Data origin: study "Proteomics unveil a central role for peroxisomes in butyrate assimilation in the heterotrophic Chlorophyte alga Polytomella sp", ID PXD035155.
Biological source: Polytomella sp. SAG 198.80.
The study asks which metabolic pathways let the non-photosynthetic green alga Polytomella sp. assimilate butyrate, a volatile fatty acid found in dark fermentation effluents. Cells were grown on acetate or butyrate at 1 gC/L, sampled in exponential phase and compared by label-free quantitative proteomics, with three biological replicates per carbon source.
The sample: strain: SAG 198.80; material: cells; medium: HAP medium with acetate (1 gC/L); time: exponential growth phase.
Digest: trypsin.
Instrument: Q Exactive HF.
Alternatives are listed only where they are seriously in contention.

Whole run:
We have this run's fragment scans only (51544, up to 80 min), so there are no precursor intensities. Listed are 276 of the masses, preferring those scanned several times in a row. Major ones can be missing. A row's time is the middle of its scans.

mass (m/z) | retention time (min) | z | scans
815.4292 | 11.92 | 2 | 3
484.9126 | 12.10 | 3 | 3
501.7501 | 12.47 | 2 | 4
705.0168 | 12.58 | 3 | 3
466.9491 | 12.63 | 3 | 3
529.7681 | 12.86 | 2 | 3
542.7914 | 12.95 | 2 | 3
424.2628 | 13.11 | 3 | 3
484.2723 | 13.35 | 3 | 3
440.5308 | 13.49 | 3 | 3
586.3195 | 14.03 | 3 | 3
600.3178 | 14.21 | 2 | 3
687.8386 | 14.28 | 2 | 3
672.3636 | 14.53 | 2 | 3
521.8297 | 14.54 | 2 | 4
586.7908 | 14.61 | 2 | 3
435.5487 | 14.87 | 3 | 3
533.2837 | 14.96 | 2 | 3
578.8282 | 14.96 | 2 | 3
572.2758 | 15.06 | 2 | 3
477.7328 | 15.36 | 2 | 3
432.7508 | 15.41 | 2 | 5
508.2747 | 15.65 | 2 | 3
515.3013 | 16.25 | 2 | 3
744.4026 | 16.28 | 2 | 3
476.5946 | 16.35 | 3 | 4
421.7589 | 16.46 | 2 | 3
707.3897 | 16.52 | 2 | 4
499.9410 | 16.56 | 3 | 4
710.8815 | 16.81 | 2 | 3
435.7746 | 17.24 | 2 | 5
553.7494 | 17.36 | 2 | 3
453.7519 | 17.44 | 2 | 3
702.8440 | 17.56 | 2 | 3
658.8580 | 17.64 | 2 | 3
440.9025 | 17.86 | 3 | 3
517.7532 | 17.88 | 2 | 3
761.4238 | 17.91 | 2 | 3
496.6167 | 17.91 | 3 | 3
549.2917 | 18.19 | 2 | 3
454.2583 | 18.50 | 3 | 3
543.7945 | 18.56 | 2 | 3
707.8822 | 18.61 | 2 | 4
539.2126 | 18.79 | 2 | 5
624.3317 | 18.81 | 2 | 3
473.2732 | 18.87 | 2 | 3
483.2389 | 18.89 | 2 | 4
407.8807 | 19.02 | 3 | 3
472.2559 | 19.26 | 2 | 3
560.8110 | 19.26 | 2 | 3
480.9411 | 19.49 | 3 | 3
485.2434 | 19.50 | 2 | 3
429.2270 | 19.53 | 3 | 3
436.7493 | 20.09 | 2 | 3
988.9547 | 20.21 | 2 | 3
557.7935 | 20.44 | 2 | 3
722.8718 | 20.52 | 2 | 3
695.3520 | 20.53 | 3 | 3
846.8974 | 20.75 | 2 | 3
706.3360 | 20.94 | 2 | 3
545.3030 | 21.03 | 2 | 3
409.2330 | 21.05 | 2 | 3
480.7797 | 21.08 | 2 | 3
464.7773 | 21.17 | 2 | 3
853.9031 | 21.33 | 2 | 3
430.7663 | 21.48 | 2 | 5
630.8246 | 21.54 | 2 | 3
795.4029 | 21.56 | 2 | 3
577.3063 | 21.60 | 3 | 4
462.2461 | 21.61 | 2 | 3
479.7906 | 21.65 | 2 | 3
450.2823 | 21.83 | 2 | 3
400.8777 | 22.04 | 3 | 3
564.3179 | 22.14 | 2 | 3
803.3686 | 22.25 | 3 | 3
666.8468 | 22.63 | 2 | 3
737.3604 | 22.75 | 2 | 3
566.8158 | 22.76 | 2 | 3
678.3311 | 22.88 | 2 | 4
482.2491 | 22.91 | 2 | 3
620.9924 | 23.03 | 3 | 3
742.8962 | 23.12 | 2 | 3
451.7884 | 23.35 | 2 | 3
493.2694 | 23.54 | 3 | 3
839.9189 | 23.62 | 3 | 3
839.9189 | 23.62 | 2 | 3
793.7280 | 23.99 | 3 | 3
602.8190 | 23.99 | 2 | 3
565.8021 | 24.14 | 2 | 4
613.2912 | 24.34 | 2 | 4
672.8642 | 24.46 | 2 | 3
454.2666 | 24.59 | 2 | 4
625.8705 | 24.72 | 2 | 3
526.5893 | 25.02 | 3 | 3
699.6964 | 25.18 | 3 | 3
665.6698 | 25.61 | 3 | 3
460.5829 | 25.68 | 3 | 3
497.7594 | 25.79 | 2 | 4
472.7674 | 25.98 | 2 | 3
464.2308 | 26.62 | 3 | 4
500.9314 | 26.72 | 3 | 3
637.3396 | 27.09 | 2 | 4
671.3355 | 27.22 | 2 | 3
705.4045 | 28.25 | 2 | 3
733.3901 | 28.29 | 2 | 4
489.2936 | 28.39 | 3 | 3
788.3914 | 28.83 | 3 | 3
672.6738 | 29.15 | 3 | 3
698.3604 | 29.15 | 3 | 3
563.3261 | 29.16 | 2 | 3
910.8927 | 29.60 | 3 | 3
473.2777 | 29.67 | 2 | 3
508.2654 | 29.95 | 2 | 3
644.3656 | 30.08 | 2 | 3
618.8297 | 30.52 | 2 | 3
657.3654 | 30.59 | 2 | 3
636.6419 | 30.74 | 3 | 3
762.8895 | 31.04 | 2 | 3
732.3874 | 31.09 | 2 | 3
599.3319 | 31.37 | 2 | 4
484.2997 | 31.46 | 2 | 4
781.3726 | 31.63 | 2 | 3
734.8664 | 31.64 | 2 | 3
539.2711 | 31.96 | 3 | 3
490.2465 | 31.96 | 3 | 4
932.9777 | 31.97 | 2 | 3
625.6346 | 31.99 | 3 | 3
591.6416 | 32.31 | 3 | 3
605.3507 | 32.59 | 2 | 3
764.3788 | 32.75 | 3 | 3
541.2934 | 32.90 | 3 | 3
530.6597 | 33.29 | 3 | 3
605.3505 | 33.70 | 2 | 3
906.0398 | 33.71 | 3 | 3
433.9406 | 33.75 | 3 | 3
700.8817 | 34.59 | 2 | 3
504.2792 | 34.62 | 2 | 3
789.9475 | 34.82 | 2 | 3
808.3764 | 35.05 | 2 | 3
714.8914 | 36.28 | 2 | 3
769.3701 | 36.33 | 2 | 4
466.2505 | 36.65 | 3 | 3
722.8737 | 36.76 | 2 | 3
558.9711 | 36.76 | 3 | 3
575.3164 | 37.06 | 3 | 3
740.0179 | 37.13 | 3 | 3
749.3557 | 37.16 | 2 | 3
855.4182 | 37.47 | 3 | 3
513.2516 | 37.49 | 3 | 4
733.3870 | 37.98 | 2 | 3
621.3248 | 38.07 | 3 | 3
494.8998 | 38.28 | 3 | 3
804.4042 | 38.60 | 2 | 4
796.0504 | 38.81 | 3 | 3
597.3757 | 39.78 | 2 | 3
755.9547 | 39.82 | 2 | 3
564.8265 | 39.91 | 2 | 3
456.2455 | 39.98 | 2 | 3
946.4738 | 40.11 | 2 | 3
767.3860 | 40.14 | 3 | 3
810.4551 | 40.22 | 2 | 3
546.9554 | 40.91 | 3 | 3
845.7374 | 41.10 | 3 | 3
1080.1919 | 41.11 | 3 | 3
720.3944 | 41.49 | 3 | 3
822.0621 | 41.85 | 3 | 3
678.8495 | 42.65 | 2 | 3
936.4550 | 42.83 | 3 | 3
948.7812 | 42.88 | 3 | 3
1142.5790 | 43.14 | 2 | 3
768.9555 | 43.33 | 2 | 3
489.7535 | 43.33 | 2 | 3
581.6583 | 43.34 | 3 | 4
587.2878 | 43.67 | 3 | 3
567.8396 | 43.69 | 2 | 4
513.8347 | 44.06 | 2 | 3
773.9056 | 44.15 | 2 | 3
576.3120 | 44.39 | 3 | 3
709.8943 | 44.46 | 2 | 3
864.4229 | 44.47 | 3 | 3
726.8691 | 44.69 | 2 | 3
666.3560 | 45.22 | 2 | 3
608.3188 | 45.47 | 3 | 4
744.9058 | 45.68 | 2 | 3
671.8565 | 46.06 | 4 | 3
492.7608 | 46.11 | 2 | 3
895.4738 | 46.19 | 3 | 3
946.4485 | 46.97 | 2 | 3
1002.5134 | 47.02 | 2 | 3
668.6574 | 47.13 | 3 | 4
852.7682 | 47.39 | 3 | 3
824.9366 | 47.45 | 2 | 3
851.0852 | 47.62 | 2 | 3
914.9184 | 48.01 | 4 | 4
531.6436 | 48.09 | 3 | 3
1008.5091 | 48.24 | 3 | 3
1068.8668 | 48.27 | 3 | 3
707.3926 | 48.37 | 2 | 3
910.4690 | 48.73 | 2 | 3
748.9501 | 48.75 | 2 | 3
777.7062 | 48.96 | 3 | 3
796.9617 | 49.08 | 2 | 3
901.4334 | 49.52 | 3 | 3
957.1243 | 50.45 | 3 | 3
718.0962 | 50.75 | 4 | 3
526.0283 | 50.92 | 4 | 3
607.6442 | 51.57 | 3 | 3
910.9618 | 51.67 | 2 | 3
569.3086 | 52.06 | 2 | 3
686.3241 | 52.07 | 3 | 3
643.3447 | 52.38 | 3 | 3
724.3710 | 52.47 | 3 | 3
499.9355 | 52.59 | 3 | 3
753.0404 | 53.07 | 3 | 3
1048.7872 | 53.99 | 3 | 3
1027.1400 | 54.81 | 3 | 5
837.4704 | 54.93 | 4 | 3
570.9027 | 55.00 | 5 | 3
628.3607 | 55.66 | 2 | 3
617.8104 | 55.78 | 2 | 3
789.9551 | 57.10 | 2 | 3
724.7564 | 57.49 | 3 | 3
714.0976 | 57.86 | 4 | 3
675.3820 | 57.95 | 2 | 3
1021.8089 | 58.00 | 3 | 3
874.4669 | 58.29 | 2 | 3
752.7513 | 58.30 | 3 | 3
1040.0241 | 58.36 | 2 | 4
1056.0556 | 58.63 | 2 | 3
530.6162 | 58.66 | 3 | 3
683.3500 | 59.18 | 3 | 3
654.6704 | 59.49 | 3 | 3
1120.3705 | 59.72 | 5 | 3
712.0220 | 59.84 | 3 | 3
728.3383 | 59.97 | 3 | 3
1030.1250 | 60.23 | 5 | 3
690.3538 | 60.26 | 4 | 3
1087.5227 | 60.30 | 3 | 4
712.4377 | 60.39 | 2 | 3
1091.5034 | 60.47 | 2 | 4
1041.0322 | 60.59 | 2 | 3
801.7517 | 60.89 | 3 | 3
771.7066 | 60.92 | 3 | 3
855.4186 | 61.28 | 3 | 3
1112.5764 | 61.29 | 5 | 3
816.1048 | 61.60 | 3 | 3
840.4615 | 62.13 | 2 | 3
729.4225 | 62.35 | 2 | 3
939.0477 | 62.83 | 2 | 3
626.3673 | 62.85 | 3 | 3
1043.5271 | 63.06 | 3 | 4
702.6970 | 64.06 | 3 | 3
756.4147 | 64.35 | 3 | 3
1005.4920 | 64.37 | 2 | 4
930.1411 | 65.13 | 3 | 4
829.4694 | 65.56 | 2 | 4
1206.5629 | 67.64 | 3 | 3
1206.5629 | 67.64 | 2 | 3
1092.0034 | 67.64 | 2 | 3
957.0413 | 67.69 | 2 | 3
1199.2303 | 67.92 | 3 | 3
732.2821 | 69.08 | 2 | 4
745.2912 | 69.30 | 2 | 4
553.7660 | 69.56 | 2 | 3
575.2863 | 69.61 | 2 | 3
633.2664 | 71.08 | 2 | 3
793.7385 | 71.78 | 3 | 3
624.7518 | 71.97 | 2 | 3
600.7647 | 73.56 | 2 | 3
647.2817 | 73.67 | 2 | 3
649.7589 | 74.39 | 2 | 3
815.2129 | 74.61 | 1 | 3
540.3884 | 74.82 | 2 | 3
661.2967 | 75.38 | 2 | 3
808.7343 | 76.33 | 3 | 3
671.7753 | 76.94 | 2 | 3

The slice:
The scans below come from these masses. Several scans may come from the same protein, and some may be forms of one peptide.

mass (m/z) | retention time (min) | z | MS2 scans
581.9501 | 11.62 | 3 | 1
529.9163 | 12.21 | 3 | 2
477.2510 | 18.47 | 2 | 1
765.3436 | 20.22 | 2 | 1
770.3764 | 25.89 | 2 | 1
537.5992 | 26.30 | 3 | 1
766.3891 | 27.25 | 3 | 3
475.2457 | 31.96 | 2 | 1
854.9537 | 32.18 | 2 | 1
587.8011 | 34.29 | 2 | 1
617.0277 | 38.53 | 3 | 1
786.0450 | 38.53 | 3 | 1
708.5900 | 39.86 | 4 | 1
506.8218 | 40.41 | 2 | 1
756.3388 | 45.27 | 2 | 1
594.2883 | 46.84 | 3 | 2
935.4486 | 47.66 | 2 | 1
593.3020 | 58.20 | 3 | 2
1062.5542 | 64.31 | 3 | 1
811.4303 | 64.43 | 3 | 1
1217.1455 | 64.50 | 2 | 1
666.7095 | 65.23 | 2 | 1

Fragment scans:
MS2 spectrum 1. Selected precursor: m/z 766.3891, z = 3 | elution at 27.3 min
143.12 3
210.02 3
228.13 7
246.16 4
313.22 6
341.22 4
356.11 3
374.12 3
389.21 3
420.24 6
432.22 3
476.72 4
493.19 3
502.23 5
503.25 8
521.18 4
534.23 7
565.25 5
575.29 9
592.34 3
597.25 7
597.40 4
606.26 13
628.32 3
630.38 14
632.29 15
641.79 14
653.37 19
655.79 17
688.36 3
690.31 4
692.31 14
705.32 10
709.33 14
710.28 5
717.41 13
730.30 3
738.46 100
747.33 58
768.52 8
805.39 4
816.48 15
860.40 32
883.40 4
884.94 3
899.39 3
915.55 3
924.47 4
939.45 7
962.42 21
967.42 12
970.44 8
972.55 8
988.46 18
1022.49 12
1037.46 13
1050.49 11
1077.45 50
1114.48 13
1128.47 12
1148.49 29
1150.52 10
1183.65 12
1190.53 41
Likeliest peptide: RGGYM[+15.9949]EVTGFPNDVKEQIIK
Reliability: 0.90
Assigned peaks: y(5)+ 630.38; y(8)+ 972.55; y(10)+ 1183.65; b(6)+ 710.28; b(9)+ 967.42; b(10)+ 1114.48; b(10)-CH4SO+ 1050.49

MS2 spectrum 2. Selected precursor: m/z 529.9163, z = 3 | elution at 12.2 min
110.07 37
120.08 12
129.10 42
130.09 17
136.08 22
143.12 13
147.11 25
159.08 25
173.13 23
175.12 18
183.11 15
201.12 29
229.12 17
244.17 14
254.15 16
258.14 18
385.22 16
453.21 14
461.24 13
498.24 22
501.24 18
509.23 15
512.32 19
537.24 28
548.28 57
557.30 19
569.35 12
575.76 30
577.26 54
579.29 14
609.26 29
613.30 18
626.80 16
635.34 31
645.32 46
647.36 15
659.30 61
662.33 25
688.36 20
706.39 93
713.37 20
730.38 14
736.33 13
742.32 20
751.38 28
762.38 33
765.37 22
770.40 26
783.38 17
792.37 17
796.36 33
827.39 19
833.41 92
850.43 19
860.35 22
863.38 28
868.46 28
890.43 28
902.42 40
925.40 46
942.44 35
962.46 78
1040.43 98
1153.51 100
Likeliest peptide: LSAVLDEHM[+15.9949]DDQAK
Reliability: 0.90
Assigned peaks: y(1)+ 147.11; y(4)+ 461.24; y(7)+ 860.35; y(10)++ 609.26; b(2)+ 201.12; y(1)-H2O+ 129.10; y(1)-NH3+ 130.09; y(6)-CH4SO+ 659.30; y(7)-CH4SO+ 796.36; y(8)-CH4SO+ 925.40; y(9)-CH4SO+ 1040.43; y(10)-CH4SO+ 1153.51; y(10)-CH4SO++ 577.26; b(2)-H2O+ 183.11; b(3)-H2O+ 254.15; a(2)+ 173.13; a(3)+ 244.17; imm(H) 110.07

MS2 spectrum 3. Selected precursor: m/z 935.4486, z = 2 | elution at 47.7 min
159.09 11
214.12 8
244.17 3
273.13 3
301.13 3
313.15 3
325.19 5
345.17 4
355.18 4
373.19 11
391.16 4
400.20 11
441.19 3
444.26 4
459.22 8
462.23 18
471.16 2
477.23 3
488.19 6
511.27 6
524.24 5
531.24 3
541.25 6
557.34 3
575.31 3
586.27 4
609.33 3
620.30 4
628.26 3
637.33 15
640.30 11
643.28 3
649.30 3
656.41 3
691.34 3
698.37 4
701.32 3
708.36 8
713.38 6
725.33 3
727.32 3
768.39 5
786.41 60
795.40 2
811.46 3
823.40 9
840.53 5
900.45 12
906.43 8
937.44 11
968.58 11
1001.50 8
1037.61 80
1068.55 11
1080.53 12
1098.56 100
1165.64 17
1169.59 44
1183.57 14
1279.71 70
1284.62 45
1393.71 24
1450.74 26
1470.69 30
Likeliest peptide: VNWWDAPTNPNIWEK
Reliability: 0.99
Assigned peaks: y(3)+ 462.23; y(4)+ 575.31; y(6)+ 786.41; y(7)+ 900.45; y(8)+ 1001.50; y(9)+ 1098.56; y(10)+ 1169.59; y(11)+ 1284.62; y(12)+ 1470.69; b(2)+ 214.12; b(3)+ 400.20; b(4)+ 586.27; y(6)-H2O+ 768.39; y(9)-H2O+ 1080.53; int(NW-CO) 273.13; int(NW) 301.13; int(PTN) 313.15; int(PNI) 325.19; int(WWD) 488.19; int(PNIW) 511.27; int(PTNPN) 524.24; int(PTNPNI) 637.33; int(PNIWE) 640.30; imm(W) 159.09

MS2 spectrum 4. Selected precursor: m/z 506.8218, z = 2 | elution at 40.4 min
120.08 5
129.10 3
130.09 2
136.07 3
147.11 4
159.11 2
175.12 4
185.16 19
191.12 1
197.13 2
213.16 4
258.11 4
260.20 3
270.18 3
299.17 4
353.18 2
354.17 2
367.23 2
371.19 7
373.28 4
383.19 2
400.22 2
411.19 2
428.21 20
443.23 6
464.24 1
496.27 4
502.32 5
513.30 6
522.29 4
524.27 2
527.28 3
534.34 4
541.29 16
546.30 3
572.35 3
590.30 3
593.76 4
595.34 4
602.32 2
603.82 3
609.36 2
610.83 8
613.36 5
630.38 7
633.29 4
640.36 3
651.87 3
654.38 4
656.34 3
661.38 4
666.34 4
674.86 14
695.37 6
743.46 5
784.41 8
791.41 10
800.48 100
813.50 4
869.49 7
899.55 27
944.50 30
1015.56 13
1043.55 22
Likeliest peptide: IVGIQELLK
Reliability: 0.99
Assigned peaks: y(1)+ 147.11; y(2)+ 260.20; y(3)+ 373.28; y(4)+ 502.32; y(5)+ 630.38; y(6)+ 743.46; y(7)+ 800.48; y(8)+ 899.55; b(2)+ 213.16; b(3)+ 270.18; b(6)+ 640.36; y(1)-H2O+ 129.10; y(1)-NH3+ 130.09; y(5)-NH3+ 613.36; a(2)+ 185.16; int(GIQ) 299.17; int(IQE-H2O) 353.18; int(IQE) 371.19; int(GIQE) 428.21

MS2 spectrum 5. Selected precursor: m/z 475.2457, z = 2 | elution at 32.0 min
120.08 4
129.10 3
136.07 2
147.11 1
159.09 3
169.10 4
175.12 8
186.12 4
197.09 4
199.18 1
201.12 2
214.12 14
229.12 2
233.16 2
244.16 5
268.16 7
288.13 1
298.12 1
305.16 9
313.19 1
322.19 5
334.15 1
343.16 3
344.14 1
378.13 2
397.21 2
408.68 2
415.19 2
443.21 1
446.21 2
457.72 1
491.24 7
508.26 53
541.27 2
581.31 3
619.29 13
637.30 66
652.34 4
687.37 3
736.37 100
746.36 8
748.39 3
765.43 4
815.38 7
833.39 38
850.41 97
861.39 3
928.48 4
Likeliest peptide: unknown

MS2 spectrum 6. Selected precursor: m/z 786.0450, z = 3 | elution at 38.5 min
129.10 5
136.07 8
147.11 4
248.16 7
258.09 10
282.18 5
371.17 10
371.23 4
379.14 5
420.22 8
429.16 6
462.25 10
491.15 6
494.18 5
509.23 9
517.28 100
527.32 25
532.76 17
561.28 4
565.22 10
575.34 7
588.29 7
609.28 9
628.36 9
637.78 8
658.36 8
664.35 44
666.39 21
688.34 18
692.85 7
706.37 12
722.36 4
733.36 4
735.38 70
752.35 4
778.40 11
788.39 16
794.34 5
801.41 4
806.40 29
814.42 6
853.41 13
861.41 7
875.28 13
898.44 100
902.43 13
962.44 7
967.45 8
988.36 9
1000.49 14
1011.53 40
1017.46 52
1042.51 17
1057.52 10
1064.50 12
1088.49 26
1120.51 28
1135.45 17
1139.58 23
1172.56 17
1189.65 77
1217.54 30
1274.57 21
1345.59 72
Likeliest peptide: KLEGVTC[+57.0215]NDAEGALYAFPC[+57.0215]IK
Reliability: 0.99
Assigned peaks: y(1)+ 147.11; y(3)+ 420.22; y(4)+ 517.28; y(5)+ 664.35; y(6)+ 735.38; y(7)+ 898.44; y(8)+ 1011.53; y(10)+ 1139.58; b(3)+ 371.23; b(5)+ 527.32; b(6)+ 628.36; b(7)+ 788.39; b(8)+ 902.43; b(9)+ 1017.46; b(9)++ 509.23; b(10)+ 1088.49; b(11)+ 1217.54; b(12)+ 1274.57; b(12)++ 637.78; b(13)+ 1345.59; y(1)-H2O+ 129.10; int(PC[+57.0215]) 258.09; int(PC[+57.0215]I) 371.17; int(TC[+57.0215]ND) 491.15; imm(Y) 136.07

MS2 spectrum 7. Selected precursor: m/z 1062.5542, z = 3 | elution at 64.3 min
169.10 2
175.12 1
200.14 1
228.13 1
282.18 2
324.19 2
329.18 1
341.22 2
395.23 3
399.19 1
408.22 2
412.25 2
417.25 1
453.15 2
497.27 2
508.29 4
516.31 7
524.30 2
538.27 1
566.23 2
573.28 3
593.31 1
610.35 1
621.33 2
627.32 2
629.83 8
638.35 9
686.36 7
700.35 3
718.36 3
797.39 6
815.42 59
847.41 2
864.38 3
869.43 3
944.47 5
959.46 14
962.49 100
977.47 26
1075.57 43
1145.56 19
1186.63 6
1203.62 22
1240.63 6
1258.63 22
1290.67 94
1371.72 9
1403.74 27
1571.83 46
Likeliest peptide: QVLALC[+57.0215]EYPALLENPAISQIFPSDVIER
Reliability: 0.99
Assigned peaks: y(1)+ 175.12; y(3)+ 417.25; y(4)+ 516.31; y(6)+ 718.36; y(7)+ 815.42; y(7)++ 408.22; y(8)+ 962.49; y(9)+ 1075.57; y(10)+ 1203.62; y(11)+ 1290.67; y(12)+ 1403.74; y(14)+ 1571.83; y(21)++ 1186.63; b(2)+ 228.13; b(3)+ 341.22; b(4)+ 412.25; b(8)+ 977.47; b(10)+ 1145.56; b(11)+ 1258.63; b(12)+ 1371.72; y(6)-H2O+ 700.35; y(8)-H2O+ 944.47; y(10)-H2O++ 593.31; b(3)-NH3+ 324.19; b(4)-NH3+ 395.23; b(7)-NH3+ 797.39; b(8)-H2O+ 959.46; b(11)-H2O+ 1240.63; a(2)+ 200.14; int(PA) 169.10; int(PAL) 282.18; int(ISQ) 329.18; int(PSDV) 399.19; int(C[+57.0215]EY) 453.15; int(PAISQ) 497.27; int(PALLE) 524.30; int(LC[+57.0215]EY) 566.23; int(PAISQI) 610.35; int(PALLEN) 638.35

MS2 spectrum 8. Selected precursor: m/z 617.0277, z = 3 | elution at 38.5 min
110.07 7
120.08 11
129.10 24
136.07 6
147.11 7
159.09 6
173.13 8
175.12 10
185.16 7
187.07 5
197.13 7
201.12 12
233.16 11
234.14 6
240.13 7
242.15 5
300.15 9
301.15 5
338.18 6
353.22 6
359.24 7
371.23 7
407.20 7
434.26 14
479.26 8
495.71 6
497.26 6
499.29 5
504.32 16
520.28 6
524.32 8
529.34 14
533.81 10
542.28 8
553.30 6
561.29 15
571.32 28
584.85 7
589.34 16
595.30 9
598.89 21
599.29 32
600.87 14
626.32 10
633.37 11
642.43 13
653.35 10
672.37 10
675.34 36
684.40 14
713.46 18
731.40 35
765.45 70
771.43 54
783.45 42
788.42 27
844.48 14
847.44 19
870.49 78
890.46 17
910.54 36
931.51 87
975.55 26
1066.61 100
Likeliest peptide: EGLLEKLPVVSLHSISK
Reliability: 0.99
Assigned peaks: y(1)+ 147.11; y(2)+ 234.14; y(4)+ 434.26; y(5)+ 571.32; y(6)+ 684.40; y(7)+ 771.43; y(8)+ 870.49; y(10)+ 1066.61; y(10)++ 533.81; b(2)+ 187.07; b(3)+ 300.15; b(5)+ 542.28; b(7)+ 783.45; y(1)-H2O+ 129.10; y(5)-H2O+ 553.30; b(6)-NH3+ 653.35; b(7)-H2O+ 765.45; int(PV) 197.13; int(SLH) 338.18; int(LEK-H2O) 353.22; int(LEK) 371.23; int(PVVSLH) 633.37; imm(H) 110.07

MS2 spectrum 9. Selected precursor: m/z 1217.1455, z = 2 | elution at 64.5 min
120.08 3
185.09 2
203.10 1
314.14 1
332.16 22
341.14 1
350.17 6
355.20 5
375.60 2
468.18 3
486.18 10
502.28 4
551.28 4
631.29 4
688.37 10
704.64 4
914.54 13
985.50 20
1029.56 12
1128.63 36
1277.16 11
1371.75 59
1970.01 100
Likeliest peptide: TTFLPSEGDIGSVVDLLSVFHAK isolated at M+1
Reliability: 0.90
Assigned peaks: y(3)+ 355.20; y(4)+ 502.28; y(6)+ 688.37; y(8)+ 914.54; y(9)+ 1029.56; y(10)+ 1128.63; y(13)+ 1371.75; y(19)+ 1970.01; y(19)++ 985.50; b(2)+ 203.10; b(3)+ 350.17; b(2)-H2O+ 185.09; b(3)-H2O+ 332.16; int(PSEGD) 486.18; imm(F) 120.08

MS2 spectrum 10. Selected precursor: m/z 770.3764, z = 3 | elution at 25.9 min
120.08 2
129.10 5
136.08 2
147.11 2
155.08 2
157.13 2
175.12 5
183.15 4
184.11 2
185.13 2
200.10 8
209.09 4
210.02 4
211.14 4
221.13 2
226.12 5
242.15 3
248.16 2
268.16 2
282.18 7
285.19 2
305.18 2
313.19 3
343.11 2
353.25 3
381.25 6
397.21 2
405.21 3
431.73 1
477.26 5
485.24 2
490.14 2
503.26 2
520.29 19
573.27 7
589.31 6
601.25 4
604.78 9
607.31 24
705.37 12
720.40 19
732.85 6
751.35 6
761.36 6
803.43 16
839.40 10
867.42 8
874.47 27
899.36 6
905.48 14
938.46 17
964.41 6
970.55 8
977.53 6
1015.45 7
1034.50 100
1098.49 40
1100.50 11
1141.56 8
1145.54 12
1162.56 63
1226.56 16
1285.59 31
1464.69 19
Likeliest peptide: unidentified

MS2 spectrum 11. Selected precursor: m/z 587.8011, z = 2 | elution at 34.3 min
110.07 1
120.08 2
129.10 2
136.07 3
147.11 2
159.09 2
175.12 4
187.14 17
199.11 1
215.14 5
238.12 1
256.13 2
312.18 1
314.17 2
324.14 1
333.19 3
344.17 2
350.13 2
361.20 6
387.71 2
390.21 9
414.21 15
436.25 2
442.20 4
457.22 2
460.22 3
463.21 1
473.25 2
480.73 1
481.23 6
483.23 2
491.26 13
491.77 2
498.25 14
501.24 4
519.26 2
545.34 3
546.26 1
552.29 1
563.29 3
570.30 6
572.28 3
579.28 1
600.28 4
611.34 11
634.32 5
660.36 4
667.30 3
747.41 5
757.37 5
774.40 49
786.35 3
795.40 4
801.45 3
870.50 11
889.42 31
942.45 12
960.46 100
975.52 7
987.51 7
Likeliest peptide: TLADYIHWR
Reliability: 0.99
Assigned peaks: y(1)+ 175.12; y(2)+ 361.20; y(3)+ 498.25; y(4)+ 611.34; y(5)+ 774.40; y(5)++ 387.71; y(6)+ 889.42; y(7)+ 960.46; y(7)++ 480.73; b(2)+ 215.14; y(2)-NH3+ 344.17; y(3)-NH3+ 481.23; y(5)-NH3+ 757.37; y(7)-H2O+ 942.45; b(5)-H2O+ 546.26; a(2)+ 187.14; prec-NH3++ 579.28; int(HW) 324.14; int(ADY) 350.13; int(YIH) 414.21; int(LADY) 463.21; imm(H) 110.07; imm(Y) 136.07; imm(W) 159.09

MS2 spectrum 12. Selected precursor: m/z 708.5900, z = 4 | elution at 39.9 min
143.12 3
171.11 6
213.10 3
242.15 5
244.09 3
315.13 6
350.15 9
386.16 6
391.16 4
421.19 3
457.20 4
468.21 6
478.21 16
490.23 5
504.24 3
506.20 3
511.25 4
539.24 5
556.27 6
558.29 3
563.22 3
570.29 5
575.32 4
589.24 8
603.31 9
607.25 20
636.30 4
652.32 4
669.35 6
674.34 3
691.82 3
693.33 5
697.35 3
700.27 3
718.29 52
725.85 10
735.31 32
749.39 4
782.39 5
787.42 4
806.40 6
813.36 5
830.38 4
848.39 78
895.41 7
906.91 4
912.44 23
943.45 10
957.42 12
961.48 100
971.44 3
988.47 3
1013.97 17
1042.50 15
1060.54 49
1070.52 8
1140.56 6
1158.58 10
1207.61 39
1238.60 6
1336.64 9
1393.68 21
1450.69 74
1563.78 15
Likeliest peptide: AAENLSHWVMEAESAALSEFQIQNR
Reliability: 0.90
Assigned peaks: y(8)++ 511.25; y(10)++ 603.31; y(14)+ 1563.78; y(14)++ 782.39; y(16)++ 912.44; b(4)+ 386.16; b(19)++ 1013.97; y(23)-NH3++ 1336.64

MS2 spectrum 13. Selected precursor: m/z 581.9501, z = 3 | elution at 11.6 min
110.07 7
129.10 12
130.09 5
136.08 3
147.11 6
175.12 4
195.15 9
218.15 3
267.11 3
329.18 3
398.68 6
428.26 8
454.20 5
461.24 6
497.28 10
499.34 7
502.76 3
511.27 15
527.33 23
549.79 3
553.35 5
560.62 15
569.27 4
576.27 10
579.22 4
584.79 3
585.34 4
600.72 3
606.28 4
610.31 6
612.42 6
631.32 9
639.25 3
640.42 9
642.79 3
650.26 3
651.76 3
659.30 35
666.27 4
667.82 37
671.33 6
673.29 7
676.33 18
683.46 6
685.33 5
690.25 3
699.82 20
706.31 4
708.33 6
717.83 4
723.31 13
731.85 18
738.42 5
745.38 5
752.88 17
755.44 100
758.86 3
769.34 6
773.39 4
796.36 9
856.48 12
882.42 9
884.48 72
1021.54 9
Likeliest peptide: RLSAVLDEHM[+15.9949]DDQAK
Reliability: 0.99
Assigned peaks: y(1)+ 147.11; y(2)+ 218.15; y(4)+ 461.24; y(5)+ 576.27; b(4)+ 428.26; b(5)+ 527.33; b(6)+ 640.42; b(7)+ 755.44; b(8)+ 884.48; b(9)+ 1021.54; b(9)++ 511.27; b(10)++ 584.79; b(12)++ 699.82; y(1)-H2O+ 129.10; y(1)-NH3+ 130.09; y(3)-NH3+ 329.18; y(6)-CH4SO+ 659.30; y(7)-CH4SO+ 796.36; b(7)-NH3+ 738.42; b(9)-NH3++ 502.76; a(6)+ 612.42; prec-CH4SO+++ 560.62; int(EH) 267.11; imm(H) 110.07

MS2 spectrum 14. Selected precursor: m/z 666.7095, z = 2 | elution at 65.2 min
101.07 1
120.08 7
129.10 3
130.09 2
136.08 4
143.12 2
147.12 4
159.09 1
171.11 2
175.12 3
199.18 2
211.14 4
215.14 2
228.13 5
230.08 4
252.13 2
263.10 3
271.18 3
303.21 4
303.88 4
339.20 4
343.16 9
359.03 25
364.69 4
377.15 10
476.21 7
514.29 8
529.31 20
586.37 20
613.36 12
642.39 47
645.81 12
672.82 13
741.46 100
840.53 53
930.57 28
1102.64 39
Likeliest peptide: unknown

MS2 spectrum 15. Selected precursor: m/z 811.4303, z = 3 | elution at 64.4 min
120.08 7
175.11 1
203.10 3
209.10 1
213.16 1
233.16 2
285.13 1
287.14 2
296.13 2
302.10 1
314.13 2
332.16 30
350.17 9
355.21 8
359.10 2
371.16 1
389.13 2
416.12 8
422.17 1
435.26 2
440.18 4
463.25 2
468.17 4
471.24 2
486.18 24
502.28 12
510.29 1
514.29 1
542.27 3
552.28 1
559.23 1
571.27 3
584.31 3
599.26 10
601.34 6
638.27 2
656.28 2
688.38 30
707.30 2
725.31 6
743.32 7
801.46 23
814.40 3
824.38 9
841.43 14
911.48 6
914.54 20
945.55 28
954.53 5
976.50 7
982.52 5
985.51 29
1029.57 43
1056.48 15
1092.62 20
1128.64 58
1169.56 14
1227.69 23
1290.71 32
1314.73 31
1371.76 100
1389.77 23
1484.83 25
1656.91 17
Likeliest peptide: TTFLPSEGDIGSVVDLLSVFHAK
Reliability: 0.99
Assigned peaks: y(3)+ 355.21; y(4)+ 502.28; y(5)+ 601.34; y(6)+ 688.38; y(7)+ 801.46; y(8)+ 914.54; y(9)+ 1029.57; y(10)+ 1128.64; y(11)+ 1227.69; y(12)+ 1314.73; y(13)+ 1371.76; y(14)+ 1484.83; y(16)+ 1656.91; y(19)++ 985.51; b(2)+ 203.10; b(3)+ 350.17; b(4)+ 463.25; y(5)-NH3+ 584.31; y(19)-H2O++ 976.50; b(3)-H2O+ 332.16; a(2)+ 175.11; a(4)+ 435.26; int(HA) 209.10; int(FH) 285.13; int(PSE-H2O) 296.13; int(EGD) 302.10; int(PSE) 314.13; int(PSEG) 371.16; int(SEGD) 389.13; int(SVFH) 471.24; int(PSEGD) 486.18; int(PSEGDI) 599.26; imm(F) 120.08

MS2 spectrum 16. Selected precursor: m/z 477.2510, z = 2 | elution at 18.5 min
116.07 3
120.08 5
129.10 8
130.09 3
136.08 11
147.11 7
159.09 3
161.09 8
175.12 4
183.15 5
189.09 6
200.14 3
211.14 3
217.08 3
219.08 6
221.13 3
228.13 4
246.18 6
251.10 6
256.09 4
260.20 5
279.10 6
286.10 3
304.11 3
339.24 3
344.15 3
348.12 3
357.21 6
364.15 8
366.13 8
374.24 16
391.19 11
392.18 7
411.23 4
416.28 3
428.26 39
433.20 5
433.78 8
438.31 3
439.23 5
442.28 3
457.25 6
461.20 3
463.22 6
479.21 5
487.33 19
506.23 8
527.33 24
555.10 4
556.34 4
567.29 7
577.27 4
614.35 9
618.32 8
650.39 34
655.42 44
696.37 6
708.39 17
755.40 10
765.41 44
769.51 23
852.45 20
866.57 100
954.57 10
Likeliest peptide: TSDYLNIK
Reliability: 0.99
Assigned peaks: y(1)+ 147.11; y(2)+ 260.20; y(3)+ 374.24; y(4)+ 487.33; y(5)+ 650.39; y(6)+ 765.41; y(7)+ 852.45; b(2)+ 189.09; b(3)+ 304.11; y(1)-H2O+ 129.10; y(1)-NH3+ 130.09; y(3)-NH3+ 357.21; b(3)-H2O+ 286.10; a(2)+ 161.09; int(SDY-H2O) 348.12; int(SDY) 366.13; int(DYL) 392.18; int(SDYL) 479.21; int(DYLN) 506.23; imm(Y) 136.08

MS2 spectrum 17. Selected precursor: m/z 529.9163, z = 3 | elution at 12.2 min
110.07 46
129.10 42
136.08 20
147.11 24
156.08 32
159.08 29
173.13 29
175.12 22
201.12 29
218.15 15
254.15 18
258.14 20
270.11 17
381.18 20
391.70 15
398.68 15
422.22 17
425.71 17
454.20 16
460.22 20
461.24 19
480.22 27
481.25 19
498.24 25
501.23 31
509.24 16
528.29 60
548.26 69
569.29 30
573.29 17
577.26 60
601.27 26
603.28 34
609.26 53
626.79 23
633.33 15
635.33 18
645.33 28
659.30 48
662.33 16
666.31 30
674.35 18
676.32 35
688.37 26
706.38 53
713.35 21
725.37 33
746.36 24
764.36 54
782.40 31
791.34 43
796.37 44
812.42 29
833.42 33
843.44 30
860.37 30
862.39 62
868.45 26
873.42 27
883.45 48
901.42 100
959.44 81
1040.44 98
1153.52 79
Same precursor as scan 2 and at about the same time. The peaks in common include scan 2's b(2)+, y(1)+, y(4)+ and y(10)++.
Likeliest peptide: LSAVLDEHM[+15.9949]DDQAK
Reliability: 0.90
Assigned peaks: y(1)+ 147.11; y(2)+ 218.15; y(4)+ 461.24; y(10)++ 609.26; b(2)+ 201.12; y(1)-H2O+ 129.10; y(6)-CH4SO+ 659.30; y(10)-CH4SO++ 577.26; b(3)-H2O+ 254.15; a(2)+ 173.13; imm(H) 110.07

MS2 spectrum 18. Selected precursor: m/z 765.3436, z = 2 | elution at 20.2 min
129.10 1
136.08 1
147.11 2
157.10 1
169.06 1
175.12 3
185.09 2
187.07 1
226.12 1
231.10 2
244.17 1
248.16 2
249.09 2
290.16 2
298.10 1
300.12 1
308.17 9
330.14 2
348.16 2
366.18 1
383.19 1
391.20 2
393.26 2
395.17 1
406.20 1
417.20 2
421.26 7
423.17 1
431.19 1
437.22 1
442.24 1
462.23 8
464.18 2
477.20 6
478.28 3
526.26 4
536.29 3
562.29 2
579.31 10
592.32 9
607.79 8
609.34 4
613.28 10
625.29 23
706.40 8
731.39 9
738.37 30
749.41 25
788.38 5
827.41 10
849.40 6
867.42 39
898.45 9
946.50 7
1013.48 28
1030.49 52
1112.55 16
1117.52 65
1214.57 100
Likeliest peptide: EGEPSYELYASER
Reliability: 0.99
Assigned peaks: y(1)+ 175.12; y(3)+ 391.20; y(4)+ 462.23; y(5)+ 625.29; y(6)+ 738.37; y(7)+ 867.42; y(8)+ 1030.49; y(9)+ 1117.52; y(10)+ 1214.57; y(10)++ 607.79; b(2)+ 187.07; b(2)-H2O+ 169.06; b(3)-H2O+ 298.10; int(PS-CO) 157.10; int(PS) 185.09; int(PSY-H2O) 330.14; int(PSY) 348.16; int(YEL) 406.20; int(EPSY) 477.20; imm(Y) 136.08

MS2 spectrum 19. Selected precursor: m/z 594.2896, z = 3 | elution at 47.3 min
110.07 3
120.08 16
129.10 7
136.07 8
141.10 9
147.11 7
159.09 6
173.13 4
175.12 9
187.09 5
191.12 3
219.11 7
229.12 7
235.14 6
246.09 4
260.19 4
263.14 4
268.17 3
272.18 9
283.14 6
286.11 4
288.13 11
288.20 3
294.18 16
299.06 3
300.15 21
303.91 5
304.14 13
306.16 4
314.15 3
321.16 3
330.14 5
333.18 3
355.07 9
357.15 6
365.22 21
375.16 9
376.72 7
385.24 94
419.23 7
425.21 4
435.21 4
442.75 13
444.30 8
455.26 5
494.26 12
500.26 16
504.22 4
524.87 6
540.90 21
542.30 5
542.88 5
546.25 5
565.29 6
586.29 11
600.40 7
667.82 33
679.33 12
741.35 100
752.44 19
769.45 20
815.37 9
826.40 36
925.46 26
Likeliest peptide: IWFYGDDDPLDRLR
Reliability: 0.99
Assigned peaks: y(1)+ 175.12; y(2)+ 288.20; y(3)+ 444.30; y(6)++ 385.24; y(7)++ 442.75; y(8)++ 500.26; y(10)++ 586.29; y(11)++ 667.82; y(12)++ 741.35; y(4)-NH3+ 542.30; y(6)-NH3+ 752.44; y(6)-NH3++ 376.72; a(2)+ 272.18; int(LD) 229.12; imm(F) 120.08; imm(Y) 136.07; imm(W) 159.09

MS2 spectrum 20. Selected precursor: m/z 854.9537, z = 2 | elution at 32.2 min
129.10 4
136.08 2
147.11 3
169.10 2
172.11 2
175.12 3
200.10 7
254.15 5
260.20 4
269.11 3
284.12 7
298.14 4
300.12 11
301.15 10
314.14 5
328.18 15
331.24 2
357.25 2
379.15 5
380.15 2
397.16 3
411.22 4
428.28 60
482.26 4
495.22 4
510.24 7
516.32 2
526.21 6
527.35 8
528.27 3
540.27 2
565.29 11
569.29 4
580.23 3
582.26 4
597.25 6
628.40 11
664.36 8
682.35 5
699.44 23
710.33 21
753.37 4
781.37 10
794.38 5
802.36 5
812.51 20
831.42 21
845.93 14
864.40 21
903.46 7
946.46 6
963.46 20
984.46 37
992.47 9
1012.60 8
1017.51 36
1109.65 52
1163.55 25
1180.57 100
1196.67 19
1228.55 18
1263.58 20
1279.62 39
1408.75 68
Likeliest peptide: QATPDSPEALATVPALK
Reliability: 0.99
Assigned peaks: y(1)+ 147.11; y(2)+ 260.20; y(3)+ 331.24; y(4)+ 428.28; y(5)+ 527.35; y(6)+ 628.40; y(7)+ 699.44; y(8)+ 812.51; y(10)+ 1012.60; y(11)+ 1109.65; y(12)+ 1196.67; y(14)+ 1408.75; b(2)+ 200.10; b(3)+ 301.15; y(1)-H2O+ 129.10; b(3)-NH3+ 284.12; b(5)-H2O+ 495.22; b(6)-H2O+ 582.26; b(10)-H2O+ 992.47; a(2)+ 172.11; int(PEA) 298.14; int(PDS) 300.12; int(PEAL) 411.22; int(PEALA) 482.26; int(PDSPE) 526.21; int(PDSPEA) 597.25

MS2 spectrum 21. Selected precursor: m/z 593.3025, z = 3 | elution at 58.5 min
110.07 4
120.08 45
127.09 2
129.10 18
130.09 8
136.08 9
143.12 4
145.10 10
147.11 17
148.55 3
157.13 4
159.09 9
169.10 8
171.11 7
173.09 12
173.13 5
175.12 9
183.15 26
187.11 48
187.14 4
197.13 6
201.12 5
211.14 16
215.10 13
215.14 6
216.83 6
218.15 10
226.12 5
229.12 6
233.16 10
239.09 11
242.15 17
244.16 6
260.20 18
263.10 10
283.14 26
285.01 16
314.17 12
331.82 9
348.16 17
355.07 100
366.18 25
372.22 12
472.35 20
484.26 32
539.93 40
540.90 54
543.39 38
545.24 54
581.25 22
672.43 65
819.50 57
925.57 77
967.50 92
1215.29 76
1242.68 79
Likeliest peptide: DVEPANFDAFEALVIK
Reliability: 0.90
Assigned peaks: y(1)+ 147.11; y(2)+ 260.20; y(4)+ 472.35; y(5)+ 543.39; y(6)+ 672.43; y(7)+ 819.50; b(2)+ 215.10; y(1)-H2O+ 129.10; y(1)-NH3+ 130.09; a(2)+ 187.11; int(PAN) 283.14; int(EAL) 314.17; int(AFE) 348.16; int(PANFD) 545.24; imm(F) 120.08

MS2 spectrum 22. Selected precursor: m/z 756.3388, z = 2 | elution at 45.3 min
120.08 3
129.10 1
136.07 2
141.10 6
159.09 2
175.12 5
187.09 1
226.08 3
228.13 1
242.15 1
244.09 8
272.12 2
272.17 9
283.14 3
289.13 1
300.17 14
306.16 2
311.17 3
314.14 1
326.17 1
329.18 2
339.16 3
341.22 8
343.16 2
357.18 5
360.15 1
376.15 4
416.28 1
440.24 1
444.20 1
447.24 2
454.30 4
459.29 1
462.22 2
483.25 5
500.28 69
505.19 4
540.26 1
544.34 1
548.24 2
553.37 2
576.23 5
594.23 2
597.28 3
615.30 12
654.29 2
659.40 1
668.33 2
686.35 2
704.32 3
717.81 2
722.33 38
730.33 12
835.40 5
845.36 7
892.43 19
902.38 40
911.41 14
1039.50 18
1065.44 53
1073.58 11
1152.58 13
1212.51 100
Likeliest peptide: IWFYGDDDPLDR
Reliability: 0.99
Assigned peaks: y(1)+ 175.12; y(4)+ 500.28; y(5)+ 615.30; y(6)+ 730.33; y(7)+ 845.36; y(8)+ 902.38; y(9)+ 1065.44; y(10)+ 1212.51; b(2)+ 300.17; b(3)+ 447.24; y(4)-NH3+ 483.25; a(2)+ 272.17; int(DPL) 326.17; imm(F) 120.08; imm(Y) 136.07; imm(W) 159.09

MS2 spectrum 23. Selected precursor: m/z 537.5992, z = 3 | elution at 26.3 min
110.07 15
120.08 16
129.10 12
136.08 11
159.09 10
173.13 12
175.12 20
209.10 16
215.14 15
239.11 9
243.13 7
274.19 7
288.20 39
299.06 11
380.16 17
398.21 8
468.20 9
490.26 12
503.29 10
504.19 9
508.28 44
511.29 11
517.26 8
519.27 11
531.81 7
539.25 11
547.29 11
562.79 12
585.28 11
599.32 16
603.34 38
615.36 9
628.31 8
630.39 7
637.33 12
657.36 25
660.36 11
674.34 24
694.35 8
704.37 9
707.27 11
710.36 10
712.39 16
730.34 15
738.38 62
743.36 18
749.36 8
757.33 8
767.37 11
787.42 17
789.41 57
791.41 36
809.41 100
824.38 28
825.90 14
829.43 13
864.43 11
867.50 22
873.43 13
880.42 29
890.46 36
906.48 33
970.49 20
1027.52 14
Likeliest peptide: SINEC[+57.0215]VVATEYAVR
Reliability: 0.90
Assigned peaks: y(1)+ 175.12; y(2)+ 274.19; y(4)+ 508.28; y(5)+ 637.33; y(6)+ 738.38; y(7)+ 809.41; y(7)-H2O+ 791.41; y(8)-H2O+ 890.46; a(2)+ 173.13; imm(Y) 136.08

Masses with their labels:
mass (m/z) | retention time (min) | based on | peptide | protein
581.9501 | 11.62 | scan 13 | RLSAVLDEHM[+15.9949]DDQAK | Peptidase M16C associated domain-containing protein (A0A7S0UVG3)
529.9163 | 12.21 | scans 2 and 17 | LSAVLDEHM[+15.9949]DDQAK | Peptidase M16C associated domain-containing protein (A0A7S0UVG3)
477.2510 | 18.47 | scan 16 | TSDYLNIK | alanine transaminase (A0A7S0UTI2)
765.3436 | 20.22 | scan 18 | EGEPSYELYASER | alanine transaminase (A0A7S0UTI2)
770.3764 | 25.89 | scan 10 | unknown | -
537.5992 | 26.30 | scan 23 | SINEC[+57.0215]VVATEYAVR | alanine transaminase (A0A7S0UTI2)
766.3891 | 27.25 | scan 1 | RGGYM[+15.9949]EVTGFPNDVKEQIIK | alanine transaminase (A0A7S0UTI2)
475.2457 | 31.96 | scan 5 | unknown | -
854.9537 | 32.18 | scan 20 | QATPDSPEALATVPALK | Peptidase M16C associated domain-containing protein (A0A7S0UVG3)
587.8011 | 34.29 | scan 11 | TLADYIHWR | Uncharacterized protein (A0A7S0VJV3)
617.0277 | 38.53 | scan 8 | EGLLEKLPVVSLHSISK | alanine transaminase (A0A7S0UTI2)
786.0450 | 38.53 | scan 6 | KLEGVTC[+57.0215]NDAEGALYAFPC[+57.0215]IK | alanine transaminase (A0A7S0UTI2)
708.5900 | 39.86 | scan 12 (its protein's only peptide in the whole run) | AAENLSHWVMEAESAALSEFQIQNR | Uncharacterized protein (A0A7S0YID0) (rests on one peptide)
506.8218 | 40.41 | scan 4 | IVGIQELLK | Peptidase M16C associated domain-containing protein (A0A7S0UVG3)
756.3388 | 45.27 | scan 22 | IWFYGDDDPLDR | Peptidase M16C associated domain-containing protein (A0A7S0UVG3)
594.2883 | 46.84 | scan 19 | IWFYGDDDPLDRLR | Peptidase M16C associated domain-containing protein (A0A7S0UVG3)
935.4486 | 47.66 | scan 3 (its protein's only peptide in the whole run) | VNWWDAPTNPNIWEK | Uncharacterized protein (A0A7S0VMZ5) (rests on one peptide)
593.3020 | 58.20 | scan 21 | DVEPANFDAFEALVIK | Peptidase M16C associated domain-containing protein (A0A7S0UVG3)
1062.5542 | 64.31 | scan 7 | QVLALC[+57.0215]EYPALLENPAISQIFPSDVIER | alanine transaminase (A0A7S0UTI2)
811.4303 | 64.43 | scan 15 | TTFLPSEGDIGSVVDLLSVFHAK | alanine transaminase (A0A7S0UTI2)
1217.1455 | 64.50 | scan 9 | TTFLPSEGDIGSVVDLLSVFHAK isolated at M+1 | alanine transaminase (A0A7S0UTI2)
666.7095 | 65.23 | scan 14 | unknown | -

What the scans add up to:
- Scans 1, 6, 7, 8, 9, 15, 16, 18 and 23: 8 peptides of alanine transaminase (PPAR00522_LOCUS7866, A0A7S0UTI2, Polytomella parva). These scans cover residues 75-96, 145-172, 358-374, 383-402, 427-439, 459-479 and 528-550 of its 558 residues.
- Scans 2, 4, 13, 17, 19, 20, 21 and 22: 7 peptides of Peptidase M16C associated domain-containing protein (PPAR00522_LOCUS9096, A0A7S0UVG3, Polytomella parva). These scans cover residues 344-372, 414-422, 532-547 and 707-723 of its 748 residues.